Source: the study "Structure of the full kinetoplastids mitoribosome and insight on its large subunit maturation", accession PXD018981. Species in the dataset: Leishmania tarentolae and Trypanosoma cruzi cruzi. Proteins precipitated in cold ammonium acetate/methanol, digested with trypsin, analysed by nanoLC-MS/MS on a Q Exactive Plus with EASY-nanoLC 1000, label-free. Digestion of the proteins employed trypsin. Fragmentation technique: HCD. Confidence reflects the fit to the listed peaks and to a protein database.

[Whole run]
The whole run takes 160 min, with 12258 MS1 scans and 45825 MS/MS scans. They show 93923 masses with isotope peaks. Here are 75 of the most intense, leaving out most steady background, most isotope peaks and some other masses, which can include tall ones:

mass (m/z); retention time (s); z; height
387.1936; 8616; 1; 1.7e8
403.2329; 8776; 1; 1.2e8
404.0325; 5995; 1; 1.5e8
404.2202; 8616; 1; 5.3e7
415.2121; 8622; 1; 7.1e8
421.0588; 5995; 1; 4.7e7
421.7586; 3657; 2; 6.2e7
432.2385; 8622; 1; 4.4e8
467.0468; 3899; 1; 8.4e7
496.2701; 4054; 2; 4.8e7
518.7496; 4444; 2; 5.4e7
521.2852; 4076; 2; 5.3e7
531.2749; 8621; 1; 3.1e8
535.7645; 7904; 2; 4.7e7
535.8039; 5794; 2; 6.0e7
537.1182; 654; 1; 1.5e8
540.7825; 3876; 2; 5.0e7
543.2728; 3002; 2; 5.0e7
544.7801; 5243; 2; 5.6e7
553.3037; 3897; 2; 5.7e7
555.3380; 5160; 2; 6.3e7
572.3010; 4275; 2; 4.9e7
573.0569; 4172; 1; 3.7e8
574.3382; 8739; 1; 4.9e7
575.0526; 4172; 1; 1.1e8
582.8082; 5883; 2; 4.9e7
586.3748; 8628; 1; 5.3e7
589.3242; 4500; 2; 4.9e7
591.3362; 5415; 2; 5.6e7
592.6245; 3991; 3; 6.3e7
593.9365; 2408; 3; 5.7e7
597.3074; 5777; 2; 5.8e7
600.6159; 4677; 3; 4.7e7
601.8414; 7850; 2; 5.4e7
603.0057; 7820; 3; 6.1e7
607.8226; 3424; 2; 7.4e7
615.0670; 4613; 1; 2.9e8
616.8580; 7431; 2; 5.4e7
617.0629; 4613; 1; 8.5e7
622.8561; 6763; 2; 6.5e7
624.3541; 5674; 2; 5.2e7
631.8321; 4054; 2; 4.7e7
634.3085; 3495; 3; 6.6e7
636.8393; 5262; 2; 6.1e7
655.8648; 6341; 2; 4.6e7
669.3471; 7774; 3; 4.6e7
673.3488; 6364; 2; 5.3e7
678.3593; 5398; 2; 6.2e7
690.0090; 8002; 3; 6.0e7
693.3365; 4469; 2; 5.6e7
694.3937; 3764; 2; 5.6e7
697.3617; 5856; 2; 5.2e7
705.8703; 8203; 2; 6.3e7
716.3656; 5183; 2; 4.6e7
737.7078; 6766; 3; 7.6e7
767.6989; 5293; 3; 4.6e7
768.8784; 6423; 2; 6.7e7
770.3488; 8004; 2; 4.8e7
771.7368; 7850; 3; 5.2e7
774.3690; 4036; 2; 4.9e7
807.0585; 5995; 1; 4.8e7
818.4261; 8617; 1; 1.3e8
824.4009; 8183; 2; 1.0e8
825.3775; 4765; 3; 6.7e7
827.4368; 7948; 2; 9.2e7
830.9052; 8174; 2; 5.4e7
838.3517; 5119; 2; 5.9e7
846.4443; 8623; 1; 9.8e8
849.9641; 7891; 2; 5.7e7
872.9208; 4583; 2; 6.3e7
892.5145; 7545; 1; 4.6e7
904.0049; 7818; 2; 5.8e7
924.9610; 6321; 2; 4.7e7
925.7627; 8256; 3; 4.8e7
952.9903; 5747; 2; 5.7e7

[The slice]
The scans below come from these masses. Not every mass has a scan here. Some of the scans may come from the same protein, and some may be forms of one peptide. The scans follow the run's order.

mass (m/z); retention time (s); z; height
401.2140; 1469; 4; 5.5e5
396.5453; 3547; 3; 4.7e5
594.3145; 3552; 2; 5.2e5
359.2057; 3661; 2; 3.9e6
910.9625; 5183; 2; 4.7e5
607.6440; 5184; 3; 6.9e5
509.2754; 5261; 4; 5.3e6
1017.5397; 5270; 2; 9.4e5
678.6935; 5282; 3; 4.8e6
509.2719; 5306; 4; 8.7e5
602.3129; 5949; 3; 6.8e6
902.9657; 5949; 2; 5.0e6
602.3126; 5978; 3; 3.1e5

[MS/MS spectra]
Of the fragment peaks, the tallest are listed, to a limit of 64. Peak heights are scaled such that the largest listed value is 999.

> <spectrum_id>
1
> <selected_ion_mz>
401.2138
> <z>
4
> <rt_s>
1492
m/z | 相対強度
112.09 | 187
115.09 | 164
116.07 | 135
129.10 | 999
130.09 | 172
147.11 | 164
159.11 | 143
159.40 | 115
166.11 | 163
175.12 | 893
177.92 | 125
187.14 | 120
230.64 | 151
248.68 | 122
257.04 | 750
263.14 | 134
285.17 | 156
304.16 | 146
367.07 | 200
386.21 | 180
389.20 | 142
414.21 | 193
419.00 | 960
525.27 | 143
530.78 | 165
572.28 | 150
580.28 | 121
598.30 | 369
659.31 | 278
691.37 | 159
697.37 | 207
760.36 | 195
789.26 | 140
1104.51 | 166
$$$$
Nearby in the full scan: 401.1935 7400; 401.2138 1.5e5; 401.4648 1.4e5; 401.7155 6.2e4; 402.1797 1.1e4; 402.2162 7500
Candidate peptides: no peptide assigned

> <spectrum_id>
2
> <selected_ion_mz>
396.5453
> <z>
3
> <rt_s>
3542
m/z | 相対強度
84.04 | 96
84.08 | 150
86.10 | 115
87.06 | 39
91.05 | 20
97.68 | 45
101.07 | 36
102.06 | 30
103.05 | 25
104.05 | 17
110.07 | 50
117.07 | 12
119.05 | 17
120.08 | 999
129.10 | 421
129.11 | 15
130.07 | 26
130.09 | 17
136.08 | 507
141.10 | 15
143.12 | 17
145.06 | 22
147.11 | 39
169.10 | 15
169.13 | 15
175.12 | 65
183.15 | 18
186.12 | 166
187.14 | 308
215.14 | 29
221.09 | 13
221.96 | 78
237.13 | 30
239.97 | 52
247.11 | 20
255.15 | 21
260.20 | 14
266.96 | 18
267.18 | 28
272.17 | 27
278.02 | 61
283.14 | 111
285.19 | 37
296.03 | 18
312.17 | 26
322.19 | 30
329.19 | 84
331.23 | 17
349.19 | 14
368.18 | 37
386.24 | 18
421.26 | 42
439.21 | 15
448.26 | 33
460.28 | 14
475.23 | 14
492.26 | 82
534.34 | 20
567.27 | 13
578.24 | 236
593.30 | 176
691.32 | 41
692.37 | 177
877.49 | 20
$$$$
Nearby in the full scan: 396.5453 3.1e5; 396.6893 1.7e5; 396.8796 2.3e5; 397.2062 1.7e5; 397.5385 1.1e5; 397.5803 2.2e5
Candidate peptides:
1. FYGKVTYGPR, near certain, 99%
Protein: Uncharacterized protein (LtaPh_2612500, A0A640KK99)
Peak labels:
- 84.08: imm K-NH3
- 120.08: imm F
- 129.11: imm R
- 136.08: imm Y
- 175.12: y1
- 186.12: int. GK
- 221.09: int. YG
- 255.15: y2-NH3
- 272.17: y2
- 283.14: a2
- 285.19: int. GKV
- 312.17: y3-NH3
- 329.19: y3
- 349.19: int. YGK
- 386.24: int. GKVT
- 448.26: int. YGKV
- 475.23: y4-NH3
- 492.26: y4
- 593.30: y5
- 692.37: y6
- 877.49: y8
Probable co-eluting peptide: VHMAQYEALK, charge 3, m/z 397.21; its peaks: y1 147.11, b2 237.13, y2 260.20, y3 331.23, b4 439.21, y4 460.28, b5 567.27

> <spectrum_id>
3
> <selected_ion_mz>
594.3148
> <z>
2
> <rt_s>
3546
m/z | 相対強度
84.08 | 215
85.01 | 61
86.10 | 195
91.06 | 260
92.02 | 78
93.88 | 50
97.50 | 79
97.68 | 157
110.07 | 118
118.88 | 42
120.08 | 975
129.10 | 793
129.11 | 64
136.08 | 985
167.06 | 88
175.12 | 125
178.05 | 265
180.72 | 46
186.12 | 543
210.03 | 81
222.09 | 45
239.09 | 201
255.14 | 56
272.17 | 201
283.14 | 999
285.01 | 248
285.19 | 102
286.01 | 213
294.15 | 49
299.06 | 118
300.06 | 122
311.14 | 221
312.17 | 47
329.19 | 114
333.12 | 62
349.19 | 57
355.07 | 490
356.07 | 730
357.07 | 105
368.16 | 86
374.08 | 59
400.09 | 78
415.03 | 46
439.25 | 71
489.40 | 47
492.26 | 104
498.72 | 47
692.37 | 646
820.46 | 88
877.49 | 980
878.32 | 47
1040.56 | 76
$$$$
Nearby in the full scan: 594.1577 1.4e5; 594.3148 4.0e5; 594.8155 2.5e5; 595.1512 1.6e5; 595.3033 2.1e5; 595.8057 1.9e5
Same neutral mass as scan 2, at another charge and at about the same time. The peaks in common include that scan's y1, y2, y3, y4, y6 and y8.
Candidate peptides:
1. FYGKVTYGPR, near certain, 99%
Protein: Uncharacterized protein (LtaPh_2612500, A0A640KK99)
Peak labels:
- 84.08: imm K-NH3
- 120.08: imm F
- 136.08: imm Y
- 175.12: y1
- 186.12: int. GK
- 255.14: y2-NH3
- 272.17: y2
- 283.14: a2
- 285.19: int. GKV
- 311.14: b2
- 312.17: y3-NH3
- 329.19: y3
- 349.19: int. YGK
- 368.16: b3
- 439.25: y8(2+)
- 492.26: y4
- 692.37: y6
- 820.46: y7
- 877.49: y8
- 1040.56: y9

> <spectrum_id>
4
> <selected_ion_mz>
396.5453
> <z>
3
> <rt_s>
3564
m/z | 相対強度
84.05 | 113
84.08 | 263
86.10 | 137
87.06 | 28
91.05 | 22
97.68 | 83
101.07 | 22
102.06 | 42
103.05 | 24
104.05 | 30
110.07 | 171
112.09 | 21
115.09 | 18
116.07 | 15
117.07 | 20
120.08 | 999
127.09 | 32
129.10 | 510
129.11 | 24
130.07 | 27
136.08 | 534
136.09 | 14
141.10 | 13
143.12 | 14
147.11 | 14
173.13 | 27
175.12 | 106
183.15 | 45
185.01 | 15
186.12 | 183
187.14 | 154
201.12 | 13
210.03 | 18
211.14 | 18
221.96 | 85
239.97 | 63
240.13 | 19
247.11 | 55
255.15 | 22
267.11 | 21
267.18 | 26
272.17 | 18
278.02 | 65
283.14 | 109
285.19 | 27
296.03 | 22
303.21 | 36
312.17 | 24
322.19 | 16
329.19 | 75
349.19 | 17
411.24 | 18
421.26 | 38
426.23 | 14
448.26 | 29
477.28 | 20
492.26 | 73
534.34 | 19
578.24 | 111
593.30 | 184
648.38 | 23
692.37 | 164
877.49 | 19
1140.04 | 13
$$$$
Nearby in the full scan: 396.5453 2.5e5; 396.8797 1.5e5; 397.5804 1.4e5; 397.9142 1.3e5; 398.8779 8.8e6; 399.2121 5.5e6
Same precursor as scan 2 and at about the same time. The peaks in common include that scan's y1, y2, y3, y4, y5, y6 and y8.
Candidate peptides:
1. FYGKVTYGPR, near certain, 99%
Protein: Uncharacterized protein (LtaPh_2612500, A0A640KK99)
Peak labels:
- 84.08: imm K-NH3
- 112.09: imm R-NH3
- 120.08: imm F
- 129.11: imm R
- 136.08: imm Y
- 173.13: int. VT-CO
- 175.12: y1
- 186.12: int. GK
- 201.12: int. VT
- 255.15: y2-NH3
- 272.17: y2
- 283.14: a2
- 285.19: int. GKV
- 312.17: y3-NH3
- 329.19: y3
- 349.19: int. YGK
- 448.26: int. YGKV
- 492.26: y4
- 593.30: y5
- 692.37: y6
- 877.49: y8

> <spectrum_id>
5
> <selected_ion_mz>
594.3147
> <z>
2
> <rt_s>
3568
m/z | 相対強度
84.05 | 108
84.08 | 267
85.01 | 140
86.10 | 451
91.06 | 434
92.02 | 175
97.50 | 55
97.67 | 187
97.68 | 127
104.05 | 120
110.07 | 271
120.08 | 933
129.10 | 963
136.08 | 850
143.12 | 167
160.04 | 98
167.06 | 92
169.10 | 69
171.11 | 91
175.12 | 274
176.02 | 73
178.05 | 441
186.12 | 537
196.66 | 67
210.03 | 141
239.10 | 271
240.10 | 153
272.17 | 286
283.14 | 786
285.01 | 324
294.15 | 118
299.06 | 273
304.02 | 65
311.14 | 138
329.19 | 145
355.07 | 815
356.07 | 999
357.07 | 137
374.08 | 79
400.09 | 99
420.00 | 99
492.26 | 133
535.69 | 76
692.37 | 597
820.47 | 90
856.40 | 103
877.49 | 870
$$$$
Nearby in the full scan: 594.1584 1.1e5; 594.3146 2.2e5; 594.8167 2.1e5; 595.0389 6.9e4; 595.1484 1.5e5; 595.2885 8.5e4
Same precursor as scan 3 and at about the same time. Shared peaks include that scan's b2, y1, y2, y3, y4, y6, y7 and y8.
Candidate peptides:
1. FYGKVTYGPR, near certain, 99%
Protein: Uncharacterized protein (LtaPh_2612500, A0A640KK99)
Peak labels:
- 84.08: imm K-NH3
- 120.08: imm F
- 136.08: imm Y
- 175.12: y1
- 272.17: y2
- 283.14: a2
- 311.14: b2
- 329.19: y3
- 492.26: y4
- 692.37: y6
- 820.47: y7
- 877.49: y8

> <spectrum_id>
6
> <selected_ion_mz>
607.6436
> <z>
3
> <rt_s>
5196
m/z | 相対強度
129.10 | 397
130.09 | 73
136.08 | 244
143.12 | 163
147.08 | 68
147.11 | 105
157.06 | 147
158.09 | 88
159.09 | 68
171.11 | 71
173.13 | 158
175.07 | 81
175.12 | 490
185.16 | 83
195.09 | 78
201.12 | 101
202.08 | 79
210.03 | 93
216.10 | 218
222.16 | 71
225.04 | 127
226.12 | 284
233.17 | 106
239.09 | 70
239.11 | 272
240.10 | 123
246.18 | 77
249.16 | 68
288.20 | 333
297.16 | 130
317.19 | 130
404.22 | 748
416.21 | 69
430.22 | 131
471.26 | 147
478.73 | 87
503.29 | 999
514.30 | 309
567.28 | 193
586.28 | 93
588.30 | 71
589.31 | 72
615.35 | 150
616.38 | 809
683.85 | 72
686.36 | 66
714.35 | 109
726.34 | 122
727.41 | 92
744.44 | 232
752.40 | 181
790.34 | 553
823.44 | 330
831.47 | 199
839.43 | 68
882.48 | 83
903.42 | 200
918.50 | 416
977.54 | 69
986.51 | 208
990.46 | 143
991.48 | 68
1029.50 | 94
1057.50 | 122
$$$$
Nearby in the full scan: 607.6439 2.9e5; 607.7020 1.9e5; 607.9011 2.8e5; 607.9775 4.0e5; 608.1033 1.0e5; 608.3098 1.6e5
Candidate peptides:
1. KGDAVDM[Oxidation]GLSSQLVSAAR, near certain, 99%
Protein: Uncharacterized protein (LtaPh_2612500, A0A640KK99)
Peak labels:
- 143.12: int. AV-CO
- 147.08: int. SS-CO
- 157.06: int. SS-H2O
- 158.09: y1-NH3
- 171.11: int. AV
- 173.13: int. LS-CO
- 175.07: int. SS
- 175.12: y1
- 201.12: int. LS
- 216.10: int. SQ
- 317.19: y3
- 404.22: y4
- 416.21: int. LSSQ
- 471.26: b5
- 503.29: y5
- 586.28: b6
- 616.38: y6
- 726.34: b8-CH4SO
- 727.41: y7-NH3
- 744.44: y7
- 790.34: b8
- 831.47: y8
- 839.43: b9-CH4SO
- 903.42: b9
- 918.50: y9
- 990.46: b10

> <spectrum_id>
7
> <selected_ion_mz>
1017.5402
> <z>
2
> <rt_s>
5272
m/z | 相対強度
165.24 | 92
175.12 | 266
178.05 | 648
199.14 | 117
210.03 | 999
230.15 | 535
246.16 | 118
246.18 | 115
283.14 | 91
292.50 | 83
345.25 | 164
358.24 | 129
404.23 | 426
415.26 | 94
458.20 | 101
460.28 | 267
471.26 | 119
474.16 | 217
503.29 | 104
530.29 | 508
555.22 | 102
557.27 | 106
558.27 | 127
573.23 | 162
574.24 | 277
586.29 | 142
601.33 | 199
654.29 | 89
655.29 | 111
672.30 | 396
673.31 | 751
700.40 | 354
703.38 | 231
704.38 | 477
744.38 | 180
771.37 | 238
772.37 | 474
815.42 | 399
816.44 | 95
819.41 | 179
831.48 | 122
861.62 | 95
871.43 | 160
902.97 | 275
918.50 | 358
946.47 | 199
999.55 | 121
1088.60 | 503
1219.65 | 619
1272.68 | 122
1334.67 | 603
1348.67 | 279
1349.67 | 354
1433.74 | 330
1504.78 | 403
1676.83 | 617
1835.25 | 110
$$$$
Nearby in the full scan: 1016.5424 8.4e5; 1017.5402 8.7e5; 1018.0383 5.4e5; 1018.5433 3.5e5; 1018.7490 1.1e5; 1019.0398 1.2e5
Relative to scan 6, this peptide measures about 213.16 Da heavier. The peaks in common include that scan's y1, y4, y5 and y9.
Candidate peptides:
1. TKKGDAVDMGLSSQLVSAAR, near certain, 99%
Protein: Uncharacterized protein (LtaPh_2612500, A0A640KK99)
Peak labels:
- 175.12: y1
- 230.15: b2
- 246.16: y2
- 358.24: b3
- 404.23: y4
- 415.26: b4
- 503.29: y5
- 530.29: b5
- 601.33: b6
- 700.40: b7
- 744.38: y15-NH3(2+)
- 815.42: b8
- 902.97: y18(2+)
- 918.50: y9
- 946.47: b9
- 1088.60: y11
- 1219.65: y12
- 1334.67: y13
- 1433.74: y14
- 1504.78: y15
- 1676.83: y17

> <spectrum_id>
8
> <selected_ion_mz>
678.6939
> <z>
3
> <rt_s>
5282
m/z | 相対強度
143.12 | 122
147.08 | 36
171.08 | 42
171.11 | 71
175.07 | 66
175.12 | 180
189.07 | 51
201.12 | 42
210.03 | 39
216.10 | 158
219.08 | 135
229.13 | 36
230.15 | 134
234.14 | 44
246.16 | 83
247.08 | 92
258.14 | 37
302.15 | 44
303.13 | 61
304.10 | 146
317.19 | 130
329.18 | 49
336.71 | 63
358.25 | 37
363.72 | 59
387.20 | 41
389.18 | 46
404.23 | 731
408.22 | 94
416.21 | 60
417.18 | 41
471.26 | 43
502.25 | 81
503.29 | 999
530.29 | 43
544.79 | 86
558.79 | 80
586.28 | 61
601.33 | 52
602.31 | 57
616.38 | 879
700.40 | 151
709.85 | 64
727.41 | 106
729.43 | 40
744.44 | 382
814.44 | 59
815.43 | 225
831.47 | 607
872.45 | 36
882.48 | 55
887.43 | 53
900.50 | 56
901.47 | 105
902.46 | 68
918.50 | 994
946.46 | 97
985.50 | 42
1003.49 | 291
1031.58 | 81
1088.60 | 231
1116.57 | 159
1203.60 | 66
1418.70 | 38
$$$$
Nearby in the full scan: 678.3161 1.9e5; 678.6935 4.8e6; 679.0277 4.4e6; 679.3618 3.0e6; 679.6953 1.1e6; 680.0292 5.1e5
The same neutral mass as scan 7, at another charge and at about the same time. The peaks in common include scan 7's b8, b9, y1, y2, y4, y5, y9 and y11.
Candidate peptides:
1. TKKGDAVDMGLSSQLVSAAR, near certain, 99%
Protein: Uncharacterized protein (LtaPh_2612500, A0A640KK99)
Peak labels:
- 147.08: int. SS-CO
- 171.11: b3-NH3(2+)
- 175.07: int. SS
- 175.12: y1
- 189.07: int. MG
- 201.12: int. LS
- 216.10: int. SQ
- 219.08: int. DM-CO
- 229.13: y2-NH3
- 230.15: b2
- 246.16: y2
- 247.08: int. DM
- 258.14: int. GLS
- 302.15: int. MGL
- 303.13: int. SSQ
- 304.10: int. DMG
- 317.19: y3
- 329.18: int. SQL
- 358.25: b3
- 363.72: y7-H2O(2+)
- 387.20: y4-NH3
- 389.18: int. MGLS
- 404.23: y4
- 408.22: b8(2+)
- 416.21: int. LSSQ
- 417.18: int. AVDM
- 502.25: b10(2+)
- 503.29: y5
- 530.29: b5
- 558.79: b11(2+)
- 601.33: b6
- 602.31: b12(2+)
- 616.38: y6
- 700.40: b7
- 709.85: b14(2+)
- 727.41: y7-NH3
- 744.44: y7
- 814.44: y8-NH3
- 815.43: b8
- 831.47: y8
- 901.47: y9-NH3
- 918.50: y9
- 946.46: b9
- 1003.49: b10
- 1031.58: y10
- 1088.60: y11
- 1116.57: b11
- 1203.60: b12
- 1418.70: b14

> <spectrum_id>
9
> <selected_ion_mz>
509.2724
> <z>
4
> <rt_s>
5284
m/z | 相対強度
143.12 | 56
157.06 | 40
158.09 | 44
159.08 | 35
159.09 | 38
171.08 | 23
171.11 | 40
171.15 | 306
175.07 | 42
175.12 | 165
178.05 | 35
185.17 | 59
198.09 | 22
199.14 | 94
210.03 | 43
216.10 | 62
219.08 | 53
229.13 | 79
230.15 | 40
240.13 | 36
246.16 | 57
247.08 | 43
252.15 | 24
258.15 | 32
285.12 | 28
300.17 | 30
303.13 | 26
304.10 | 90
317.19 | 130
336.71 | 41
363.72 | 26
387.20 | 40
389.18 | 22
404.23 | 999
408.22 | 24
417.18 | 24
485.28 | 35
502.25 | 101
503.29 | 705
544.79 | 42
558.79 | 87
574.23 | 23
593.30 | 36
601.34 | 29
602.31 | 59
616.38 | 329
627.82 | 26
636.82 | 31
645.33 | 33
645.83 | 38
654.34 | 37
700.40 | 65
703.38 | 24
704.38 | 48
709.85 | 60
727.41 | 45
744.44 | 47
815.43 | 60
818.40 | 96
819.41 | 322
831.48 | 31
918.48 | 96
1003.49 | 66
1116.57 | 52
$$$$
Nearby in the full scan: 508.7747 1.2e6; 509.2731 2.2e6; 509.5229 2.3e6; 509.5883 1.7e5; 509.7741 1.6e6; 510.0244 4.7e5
Same neutral mass as scan 8, in a different charge state and at about the same time. Shared peaks include that scan's y1, y2, y3, y4, y5, y6, y7 and y8.
Candidate peptides:
1. TKKGDAVDMGLSSQLVSAAR, near certain, 99%
Protein: Uncharacterized protein (LtaPh_2612500, A0A640KK99)
Peak labels:
- 157.06: int. SS-H2O
- 158.09: y1-NH3
- 159.08: int. SA
- 171.11: b3-NH3(2+)
- 175.07: int. SS
- 175.12: y1
- 198.09: int. SQ-H2O
- 216.10: int. SQ
- 219.08: int. DM-CO
- 229.13: y2-NH3
- 230.15: b2
- 240.13: int. GLS-H2O
- 246.16: y2
- 247.08: int. DM
- 252.15: y5(2+)
- 258.15: int. GLS
- 285.12: int. SSQ-H2O
- 300.17: y3-NH3
- 303.13: int. SSQ
- 304.10: int. DMG
- 317.19: y3
- 363.72: y7-H2O(2+)
- 387.20: y4-NH3
- 389.18: int. MGLS
- 404.23: y4
- 408.22: b8(2+)
- 417.18: int. AVDM
- 485.28: y5-H2O
- 502.25: b10(2+)
- 503.29: y5
- 558.79: b11(2+)
- 593.30: b12-H2O(2+)
- 601.34: b6
- 602.31: b12(2+)
- 616.38: y6
- 636.82: b13-H2O(2+)
- 645.83: b13(2+)
- 700.40: b7
- 709.85: b14(2+)
- 727.41: y7-NH3
- 744.44: y7
- 815.43: b8
- 831.48: y8
- 1003.49: b10
- 1116.57: b11

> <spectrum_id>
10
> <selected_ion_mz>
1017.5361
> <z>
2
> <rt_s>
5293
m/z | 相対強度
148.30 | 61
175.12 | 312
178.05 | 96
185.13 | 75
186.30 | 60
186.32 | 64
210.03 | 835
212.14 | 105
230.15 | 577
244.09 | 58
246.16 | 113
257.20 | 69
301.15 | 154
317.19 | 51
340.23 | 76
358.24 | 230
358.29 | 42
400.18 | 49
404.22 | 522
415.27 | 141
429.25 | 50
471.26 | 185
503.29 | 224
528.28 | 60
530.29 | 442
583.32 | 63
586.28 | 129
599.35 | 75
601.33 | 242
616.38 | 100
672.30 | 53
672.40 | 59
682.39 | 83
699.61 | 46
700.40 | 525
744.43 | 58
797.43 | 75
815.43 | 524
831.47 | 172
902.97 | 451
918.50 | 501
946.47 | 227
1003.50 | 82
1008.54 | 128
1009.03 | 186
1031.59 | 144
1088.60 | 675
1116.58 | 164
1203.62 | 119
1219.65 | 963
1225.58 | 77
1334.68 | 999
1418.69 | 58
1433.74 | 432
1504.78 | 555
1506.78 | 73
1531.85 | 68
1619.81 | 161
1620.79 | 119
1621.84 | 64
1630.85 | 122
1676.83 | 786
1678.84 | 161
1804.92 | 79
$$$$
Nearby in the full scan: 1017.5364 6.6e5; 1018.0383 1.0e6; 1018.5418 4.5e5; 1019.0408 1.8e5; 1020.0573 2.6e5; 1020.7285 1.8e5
The same neutral mass as scan 8, in a different charge state and at about the same time. The peaks in common include that scan's y4, y5, y6, y7, y8, y9, y10 and y11.
Candidate peptides:
1. TKKGDAVDMGLSSQLVSAAR, near certain, 99%
Protein: Uncharacterized protein (LtaPh_2612500, A0A640KK99)
Peak labels:
- 175.12: y1
- 212.14: b2-H2O
- 230.15: b2
- 244.09: int. GDA
- 246.16: y2
- 257.20: int. KK
- 301.15: int. KGD
- 317.19: y3
- 340.23: b3-H2O
- 358.24: b3
- 404.22: y4
- 415.27: b4
- 429.25: int. KKGD
- 503.29: y5
- 530.29: b5
- 583.32: b6-H2O
- 599.35: y6-NH3
- 601.33: b6
- 616.38: y6
- 672.40: a7
- 682.39: b7-H2O
- 700.40: b7
- 744.43: y7
- 797.43: b8-H2O
- 815.43: b8
- 831.47: y8
- 902.97: y18(2+)
- 918.50: y9
- 946.47: b9
- 1003.50: b10
- 1008.54: prec-H2O(2+)
- 1009.03: prec-NH3(2+)
- 1031.59: y10
- 1088.60: y11
- 1116.58: b11
- 1203.62: b12
- 1219.65: y12
- 1334.68: y13
- 1418.69: b14
- 1433.74: y14
- 1504.78: y15
- 1619.81: y16
- 1630.85: b16
- 1676.83: y17
- 1804.92: y18

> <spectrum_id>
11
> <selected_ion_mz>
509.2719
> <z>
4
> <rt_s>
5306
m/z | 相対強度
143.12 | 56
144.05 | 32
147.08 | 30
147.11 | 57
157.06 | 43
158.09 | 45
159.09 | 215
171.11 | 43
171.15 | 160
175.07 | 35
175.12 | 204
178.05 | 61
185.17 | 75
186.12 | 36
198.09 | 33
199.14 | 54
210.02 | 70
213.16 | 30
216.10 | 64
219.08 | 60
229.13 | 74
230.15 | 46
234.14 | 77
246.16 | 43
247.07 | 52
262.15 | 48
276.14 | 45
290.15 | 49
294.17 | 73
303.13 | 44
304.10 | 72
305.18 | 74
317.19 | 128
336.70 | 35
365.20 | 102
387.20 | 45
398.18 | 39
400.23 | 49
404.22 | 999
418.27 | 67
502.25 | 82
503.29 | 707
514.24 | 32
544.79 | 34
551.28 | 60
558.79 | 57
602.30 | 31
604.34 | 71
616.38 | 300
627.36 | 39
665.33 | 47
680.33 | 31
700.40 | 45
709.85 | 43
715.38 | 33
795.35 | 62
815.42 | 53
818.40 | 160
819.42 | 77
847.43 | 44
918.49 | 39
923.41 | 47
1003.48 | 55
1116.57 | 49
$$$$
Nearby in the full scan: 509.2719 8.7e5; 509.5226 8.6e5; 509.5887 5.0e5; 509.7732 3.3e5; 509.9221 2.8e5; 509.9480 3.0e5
Same neutral mass as scan 10, at another charge and at about the same time. Recurring here: scan 10's b11, y1, y2, y3, y4, y5, y6 and y9.
Candidate peptides:
1. TKKGDAVDMGLSSQLVSAAR, near certain, 99%
Protein: Uncharacterized protein (LtaPh_2612500, A0A640KK99)
Peak labels:
- 147.08: int. SS-CO
- 157.06: int. SS-H2O
- 158.09: y1-NH3
- 171.11: b3-NH3(2+)
- 175.07: int. SS
- 175.12: y1
- 185.17: int. LV-CO
- 186.12: int. KG
- 198.09: int. SQ-H2O
- 213.16: int. LV
- 216.10: int. SQ
- 219.08: int. DM-CO
- 229.13: y2-NH3
- 230.15: b2
- 246.16: y2
- 247.07: int. DM
- 303.13: int. SSQ
- 304.10: int. DMG
- 317.19: y3
- 387.20: y4-NH3
- 404.22: y4
- 502.25: b10(2+)
- 503.29: y5
- 558.79: b11(2+)
- 602.30: b12(2+)
- 616.38: y6
- 700.40: b7
- 709.85: b14(2+)
- 815.42: b8
- 918.49: y9
- 1003.48: b10
- 1116.57: b11
Probable co-eluting peptide: RHAWEDQWLASK, charge 3, m/z 509.59; its peaks: y1 147.11, y2 234.14, b2 294.17, y3 305.18, b3 365.20, y4 418.27, y5 604.34, b5 680.33, b6 795.35, y7 847.43, b7 923.41

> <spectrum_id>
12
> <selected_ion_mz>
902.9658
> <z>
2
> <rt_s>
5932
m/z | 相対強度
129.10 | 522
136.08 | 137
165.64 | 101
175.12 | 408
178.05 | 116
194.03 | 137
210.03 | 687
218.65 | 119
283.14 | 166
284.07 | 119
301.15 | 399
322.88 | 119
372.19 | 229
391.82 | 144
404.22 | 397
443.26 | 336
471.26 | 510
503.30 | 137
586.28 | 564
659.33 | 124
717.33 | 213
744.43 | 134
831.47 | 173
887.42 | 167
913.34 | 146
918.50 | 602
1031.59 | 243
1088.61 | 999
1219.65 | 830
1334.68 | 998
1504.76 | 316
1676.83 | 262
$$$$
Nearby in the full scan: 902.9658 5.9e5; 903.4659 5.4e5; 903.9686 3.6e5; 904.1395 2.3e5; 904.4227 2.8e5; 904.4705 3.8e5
Against scan 6, this peptide measures about 15.99 Da lighter. Shared peaks include scan 6's b5, b6, y1, y4, y5, y7, y8 and y9. Moved by the same mass: that scan's b9 to 887.42.
Candidate peptides:
1. KGDAVDMGLSSQLVSAAR, near certain, 99%
Protein: Uncharacterized protein (LtaPh_2612500, A0A640KK99)
Peak labels:
- 175.12: y1
- 283.14: b3-H2O
- 301.15: b3
- 372.19: b4
- 404.22: y4
- 443.26: a5
- 471.26: b5
- 503.30: y5
- 586.28: b6
- 659.33: y13-NH3(2+)
- 717.33: b7
- 744.43: y7
- 831.47: y8
- 887.42: b9
- 918.50: y9
- 1031.59: y10
- 1088.61: y11
- 1219.65: y12
- 1334.68: y13
- 1504.76: y15
- 1676.83: y17

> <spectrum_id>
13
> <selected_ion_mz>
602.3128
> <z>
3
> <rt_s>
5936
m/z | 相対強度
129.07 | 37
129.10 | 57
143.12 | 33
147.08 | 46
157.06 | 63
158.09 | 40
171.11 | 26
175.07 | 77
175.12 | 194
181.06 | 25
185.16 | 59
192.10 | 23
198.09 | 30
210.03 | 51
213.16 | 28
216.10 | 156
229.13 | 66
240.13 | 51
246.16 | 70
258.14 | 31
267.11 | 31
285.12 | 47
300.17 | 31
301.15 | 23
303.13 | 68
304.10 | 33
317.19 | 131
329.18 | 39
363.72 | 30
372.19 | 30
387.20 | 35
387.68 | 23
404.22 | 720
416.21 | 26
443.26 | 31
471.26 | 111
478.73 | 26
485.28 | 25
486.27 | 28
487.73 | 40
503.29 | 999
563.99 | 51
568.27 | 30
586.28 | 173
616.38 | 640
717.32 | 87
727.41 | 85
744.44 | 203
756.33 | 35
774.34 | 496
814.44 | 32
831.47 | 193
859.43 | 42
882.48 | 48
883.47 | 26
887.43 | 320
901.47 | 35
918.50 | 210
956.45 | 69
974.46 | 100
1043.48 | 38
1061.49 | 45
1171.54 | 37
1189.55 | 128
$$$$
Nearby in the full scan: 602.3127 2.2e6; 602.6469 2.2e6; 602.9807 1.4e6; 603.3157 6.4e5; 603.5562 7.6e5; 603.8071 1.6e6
The same neutral mass as scan 12, in a different charge state and at about the same time. Shared peaks include that scan's b7, b9, y1, y4, y5, y7, y8 and y9.
Candidate peptides:
1. KGDAVDMGLSSQLVSAAR, near certain, 99%
Protein: Uncharacterized protein (LtaPh_2612500, A0A640KK99)
Peak labels:
- 143.12: int. AV-CO
- 147.08: int. SS-CO
- 157.06: int. SS-H2O
- 158.09: y1-NH3
- 171.11: int. AV
- 175.07: int. SS
- 175.12: y1
- 185.16: int. LV-CO
- 198.09: int. SQ-H2O
- 213.16: int. LV
- 216.10: int. SQ
- 229.13: y2-NH3
- 240.13: int. GLS-H2O
- 246.16: y2
- 258.14: int. GLS
- 285.12: int. SSQ-H2O
- 300.17: y3-NH3
- 301.15: b3
- 303.13: int. SSQ
- 304.10: int. DMG
- 317.19: y3
- 329.18: int. SQL
- 363.72: y7-H2O(2+)
- 372.19: b4
- 387.20: y4-NH3
- 387.68: b8(2+)
- 404.22: y4
- 416.21: int. LSSQ
- 443.26: a5
- 471.26: b5
- 478.73: b10-H2O(2+)
- 485.28: y5-H2O
- 486.27: y5-NH3
- 487.73: b10(2+)
- 503.29: y5
- 568.27: b6-H2O
- 586.28: b6
- 616.38: y6
- 717.32: b7
- 727.41: y7-NH3
- 744.44: y7
- 756.33: b8-H2O
- 774.34: b8
- 814.44: y8-NH3
- 831.47: y8
- 859.43: a9
- 887.43: b9
- 901.47: y9-NH3
- 918.50: y9
- 956.45: b10-H2O
- 974.46: b10
- 1043.48: b11-H2O
- 1061.49: b11
- 1171.54: b12-H2O
- 1189.55: b12

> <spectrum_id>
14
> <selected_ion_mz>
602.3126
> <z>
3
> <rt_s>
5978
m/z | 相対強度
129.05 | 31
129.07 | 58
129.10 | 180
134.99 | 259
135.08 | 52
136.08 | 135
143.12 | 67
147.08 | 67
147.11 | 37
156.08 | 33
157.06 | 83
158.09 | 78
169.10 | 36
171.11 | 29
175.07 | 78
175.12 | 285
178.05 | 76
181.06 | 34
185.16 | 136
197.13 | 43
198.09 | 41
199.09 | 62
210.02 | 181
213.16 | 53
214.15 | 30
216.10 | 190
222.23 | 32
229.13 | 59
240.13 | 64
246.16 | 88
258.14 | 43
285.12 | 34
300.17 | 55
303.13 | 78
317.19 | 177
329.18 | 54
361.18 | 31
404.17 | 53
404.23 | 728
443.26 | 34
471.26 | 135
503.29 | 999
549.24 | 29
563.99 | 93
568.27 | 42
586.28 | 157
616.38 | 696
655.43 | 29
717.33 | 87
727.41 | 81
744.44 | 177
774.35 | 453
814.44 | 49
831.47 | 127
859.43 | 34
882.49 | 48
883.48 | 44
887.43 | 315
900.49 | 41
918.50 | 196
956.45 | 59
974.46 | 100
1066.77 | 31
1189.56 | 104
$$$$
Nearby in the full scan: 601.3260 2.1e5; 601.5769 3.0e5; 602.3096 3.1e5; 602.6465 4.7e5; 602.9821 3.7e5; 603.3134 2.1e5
The same precursor as scan 13. Recurring here: scan 13's y2, y3, y4, y5, y6, y7, y8 and y9.
Candidate peptides:
1. KGDAVDMGLSSQLVSAAR, near certain, 99%
Protein: Uncharacterized protein (LtaPh_2612500, A0A640KK99)
Peak labels:
- 143.12: int. AV-CO
- 147.08: int. SS-CO
- 157.06: int. SS-H2O
- 158.09: y1-NH3
- 169.10: b2-NH3
- 171.11: int. AV
- 175.07: int. SS
- 175.12: y1
- 185.16: int. LV-CO
- 198.09: int. SQ-H2O
- 213.16: int. LV
- 216.10: int. SQ
- 229.13: y2-NH3
- 240.13: int. GLS-H2O
- 246.16: y2
- 258.14: int. GLS
- 285.12: int. SSQ-H2O
- 300.17: y3-NH3
- 303.13: int. SSQ
- 317.19: y3
- 329.18: int. SQL
- 404.23: y4
- 443.26: a5
- 471.26: b5
- 503.29: y5
- 568.27: b6-H2O
- 586.28: b6
- 616.38: y6
- 717.33: b7
- 727.41: y7-NH3
- 744.44: y7
- 774.35: b8
- 814.44: y8-NH3
- 831.47: y8
- 887.43: b9
- 900.49: y9-H2O
- 918.50: y9
- 956.45: b10-H2O
- 974.46: b10
- 1189.56: b12

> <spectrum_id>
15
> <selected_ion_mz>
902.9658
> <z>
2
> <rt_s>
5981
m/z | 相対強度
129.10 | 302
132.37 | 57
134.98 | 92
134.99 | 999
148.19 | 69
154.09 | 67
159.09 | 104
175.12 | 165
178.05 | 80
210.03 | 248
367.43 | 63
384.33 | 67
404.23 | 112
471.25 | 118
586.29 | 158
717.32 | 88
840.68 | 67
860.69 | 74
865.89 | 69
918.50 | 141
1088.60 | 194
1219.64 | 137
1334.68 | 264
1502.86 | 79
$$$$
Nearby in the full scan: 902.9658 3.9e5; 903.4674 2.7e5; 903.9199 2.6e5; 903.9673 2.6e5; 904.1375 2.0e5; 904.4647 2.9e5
Same precursor as scan 12. The peaks in common include that scan's b6, b7, y1, y4, y9, y11, y12 and y13.
Candidate peptides:
1. KGDAVDMGLSSQLVSAAR, very likely, 90%
Protein: Uncharacterized protein (LtaPh_2612500, A0A640KK99)
Peak labels:
- 175.12: y1
- 404.23: y4
- 471.25: b5
- 586.29: b6
- 717.32: b7
- 918.50: y9
- 1088.60: y11
- 1219.64: y12
- 1334.68: y13

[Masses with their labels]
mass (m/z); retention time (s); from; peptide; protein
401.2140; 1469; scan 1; unknown; -
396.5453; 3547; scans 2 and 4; FYGKVTYGPR; Uncharacterized protein (A0A640KK99)
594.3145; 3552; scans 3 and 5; FYGKVTYGPR; Uncharacterized protein (A0A640KK99)
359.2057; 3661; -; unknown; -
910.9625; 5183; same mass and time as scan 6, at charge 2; KGDAVDM[Oxidation]GLSSQLVSAAR; Uncharacterized protein (A0A640KK99)
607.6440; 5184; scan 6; KGDAVDM[Oxidation]GLSSQLVSAAR; Uncharacterized protein (A0A640KK99)
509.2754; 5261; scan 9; TKKGDAVDMGLSSQLVSAAR; Uncharacterized protein (A0A640KK99)
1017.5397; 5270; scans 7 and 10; TKKGDAVDMGLSSQLVSAAR; Uncharacterized protein (A0A640KK99)
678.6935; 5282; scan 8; TKKGDAVDMGLSSQLVSAAR; Uncharacterized protein (A0A640KK99)
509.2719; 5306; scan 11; TKKGDAVDMGLSSQLVSAAR; Uncharacterized protein (A0A640KK99)
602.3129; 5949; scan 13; KGDAVDMGLSSQLVSAAR; Uncharacterized protein (A0A640KK99)
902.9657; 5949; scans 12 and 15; KGDAVDMGLSSQLVSAAR; Uncharacterized protein (A0A640KK99)
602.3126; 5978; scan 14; KGDAVDMGLSSQLVSAAR; Uncharacterized protein (A0A640KK99)

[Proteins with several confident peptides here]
- Scans 2, 3, 4, 5, 6, 7, 8, 9, 10, 11, 12, 13, 14 and 15: 3 peptides of Uncharacterized protein (LtaPh_2612500, A0A640KK99). These scans cover residues 173-182 and 239-258 of its 279 residues.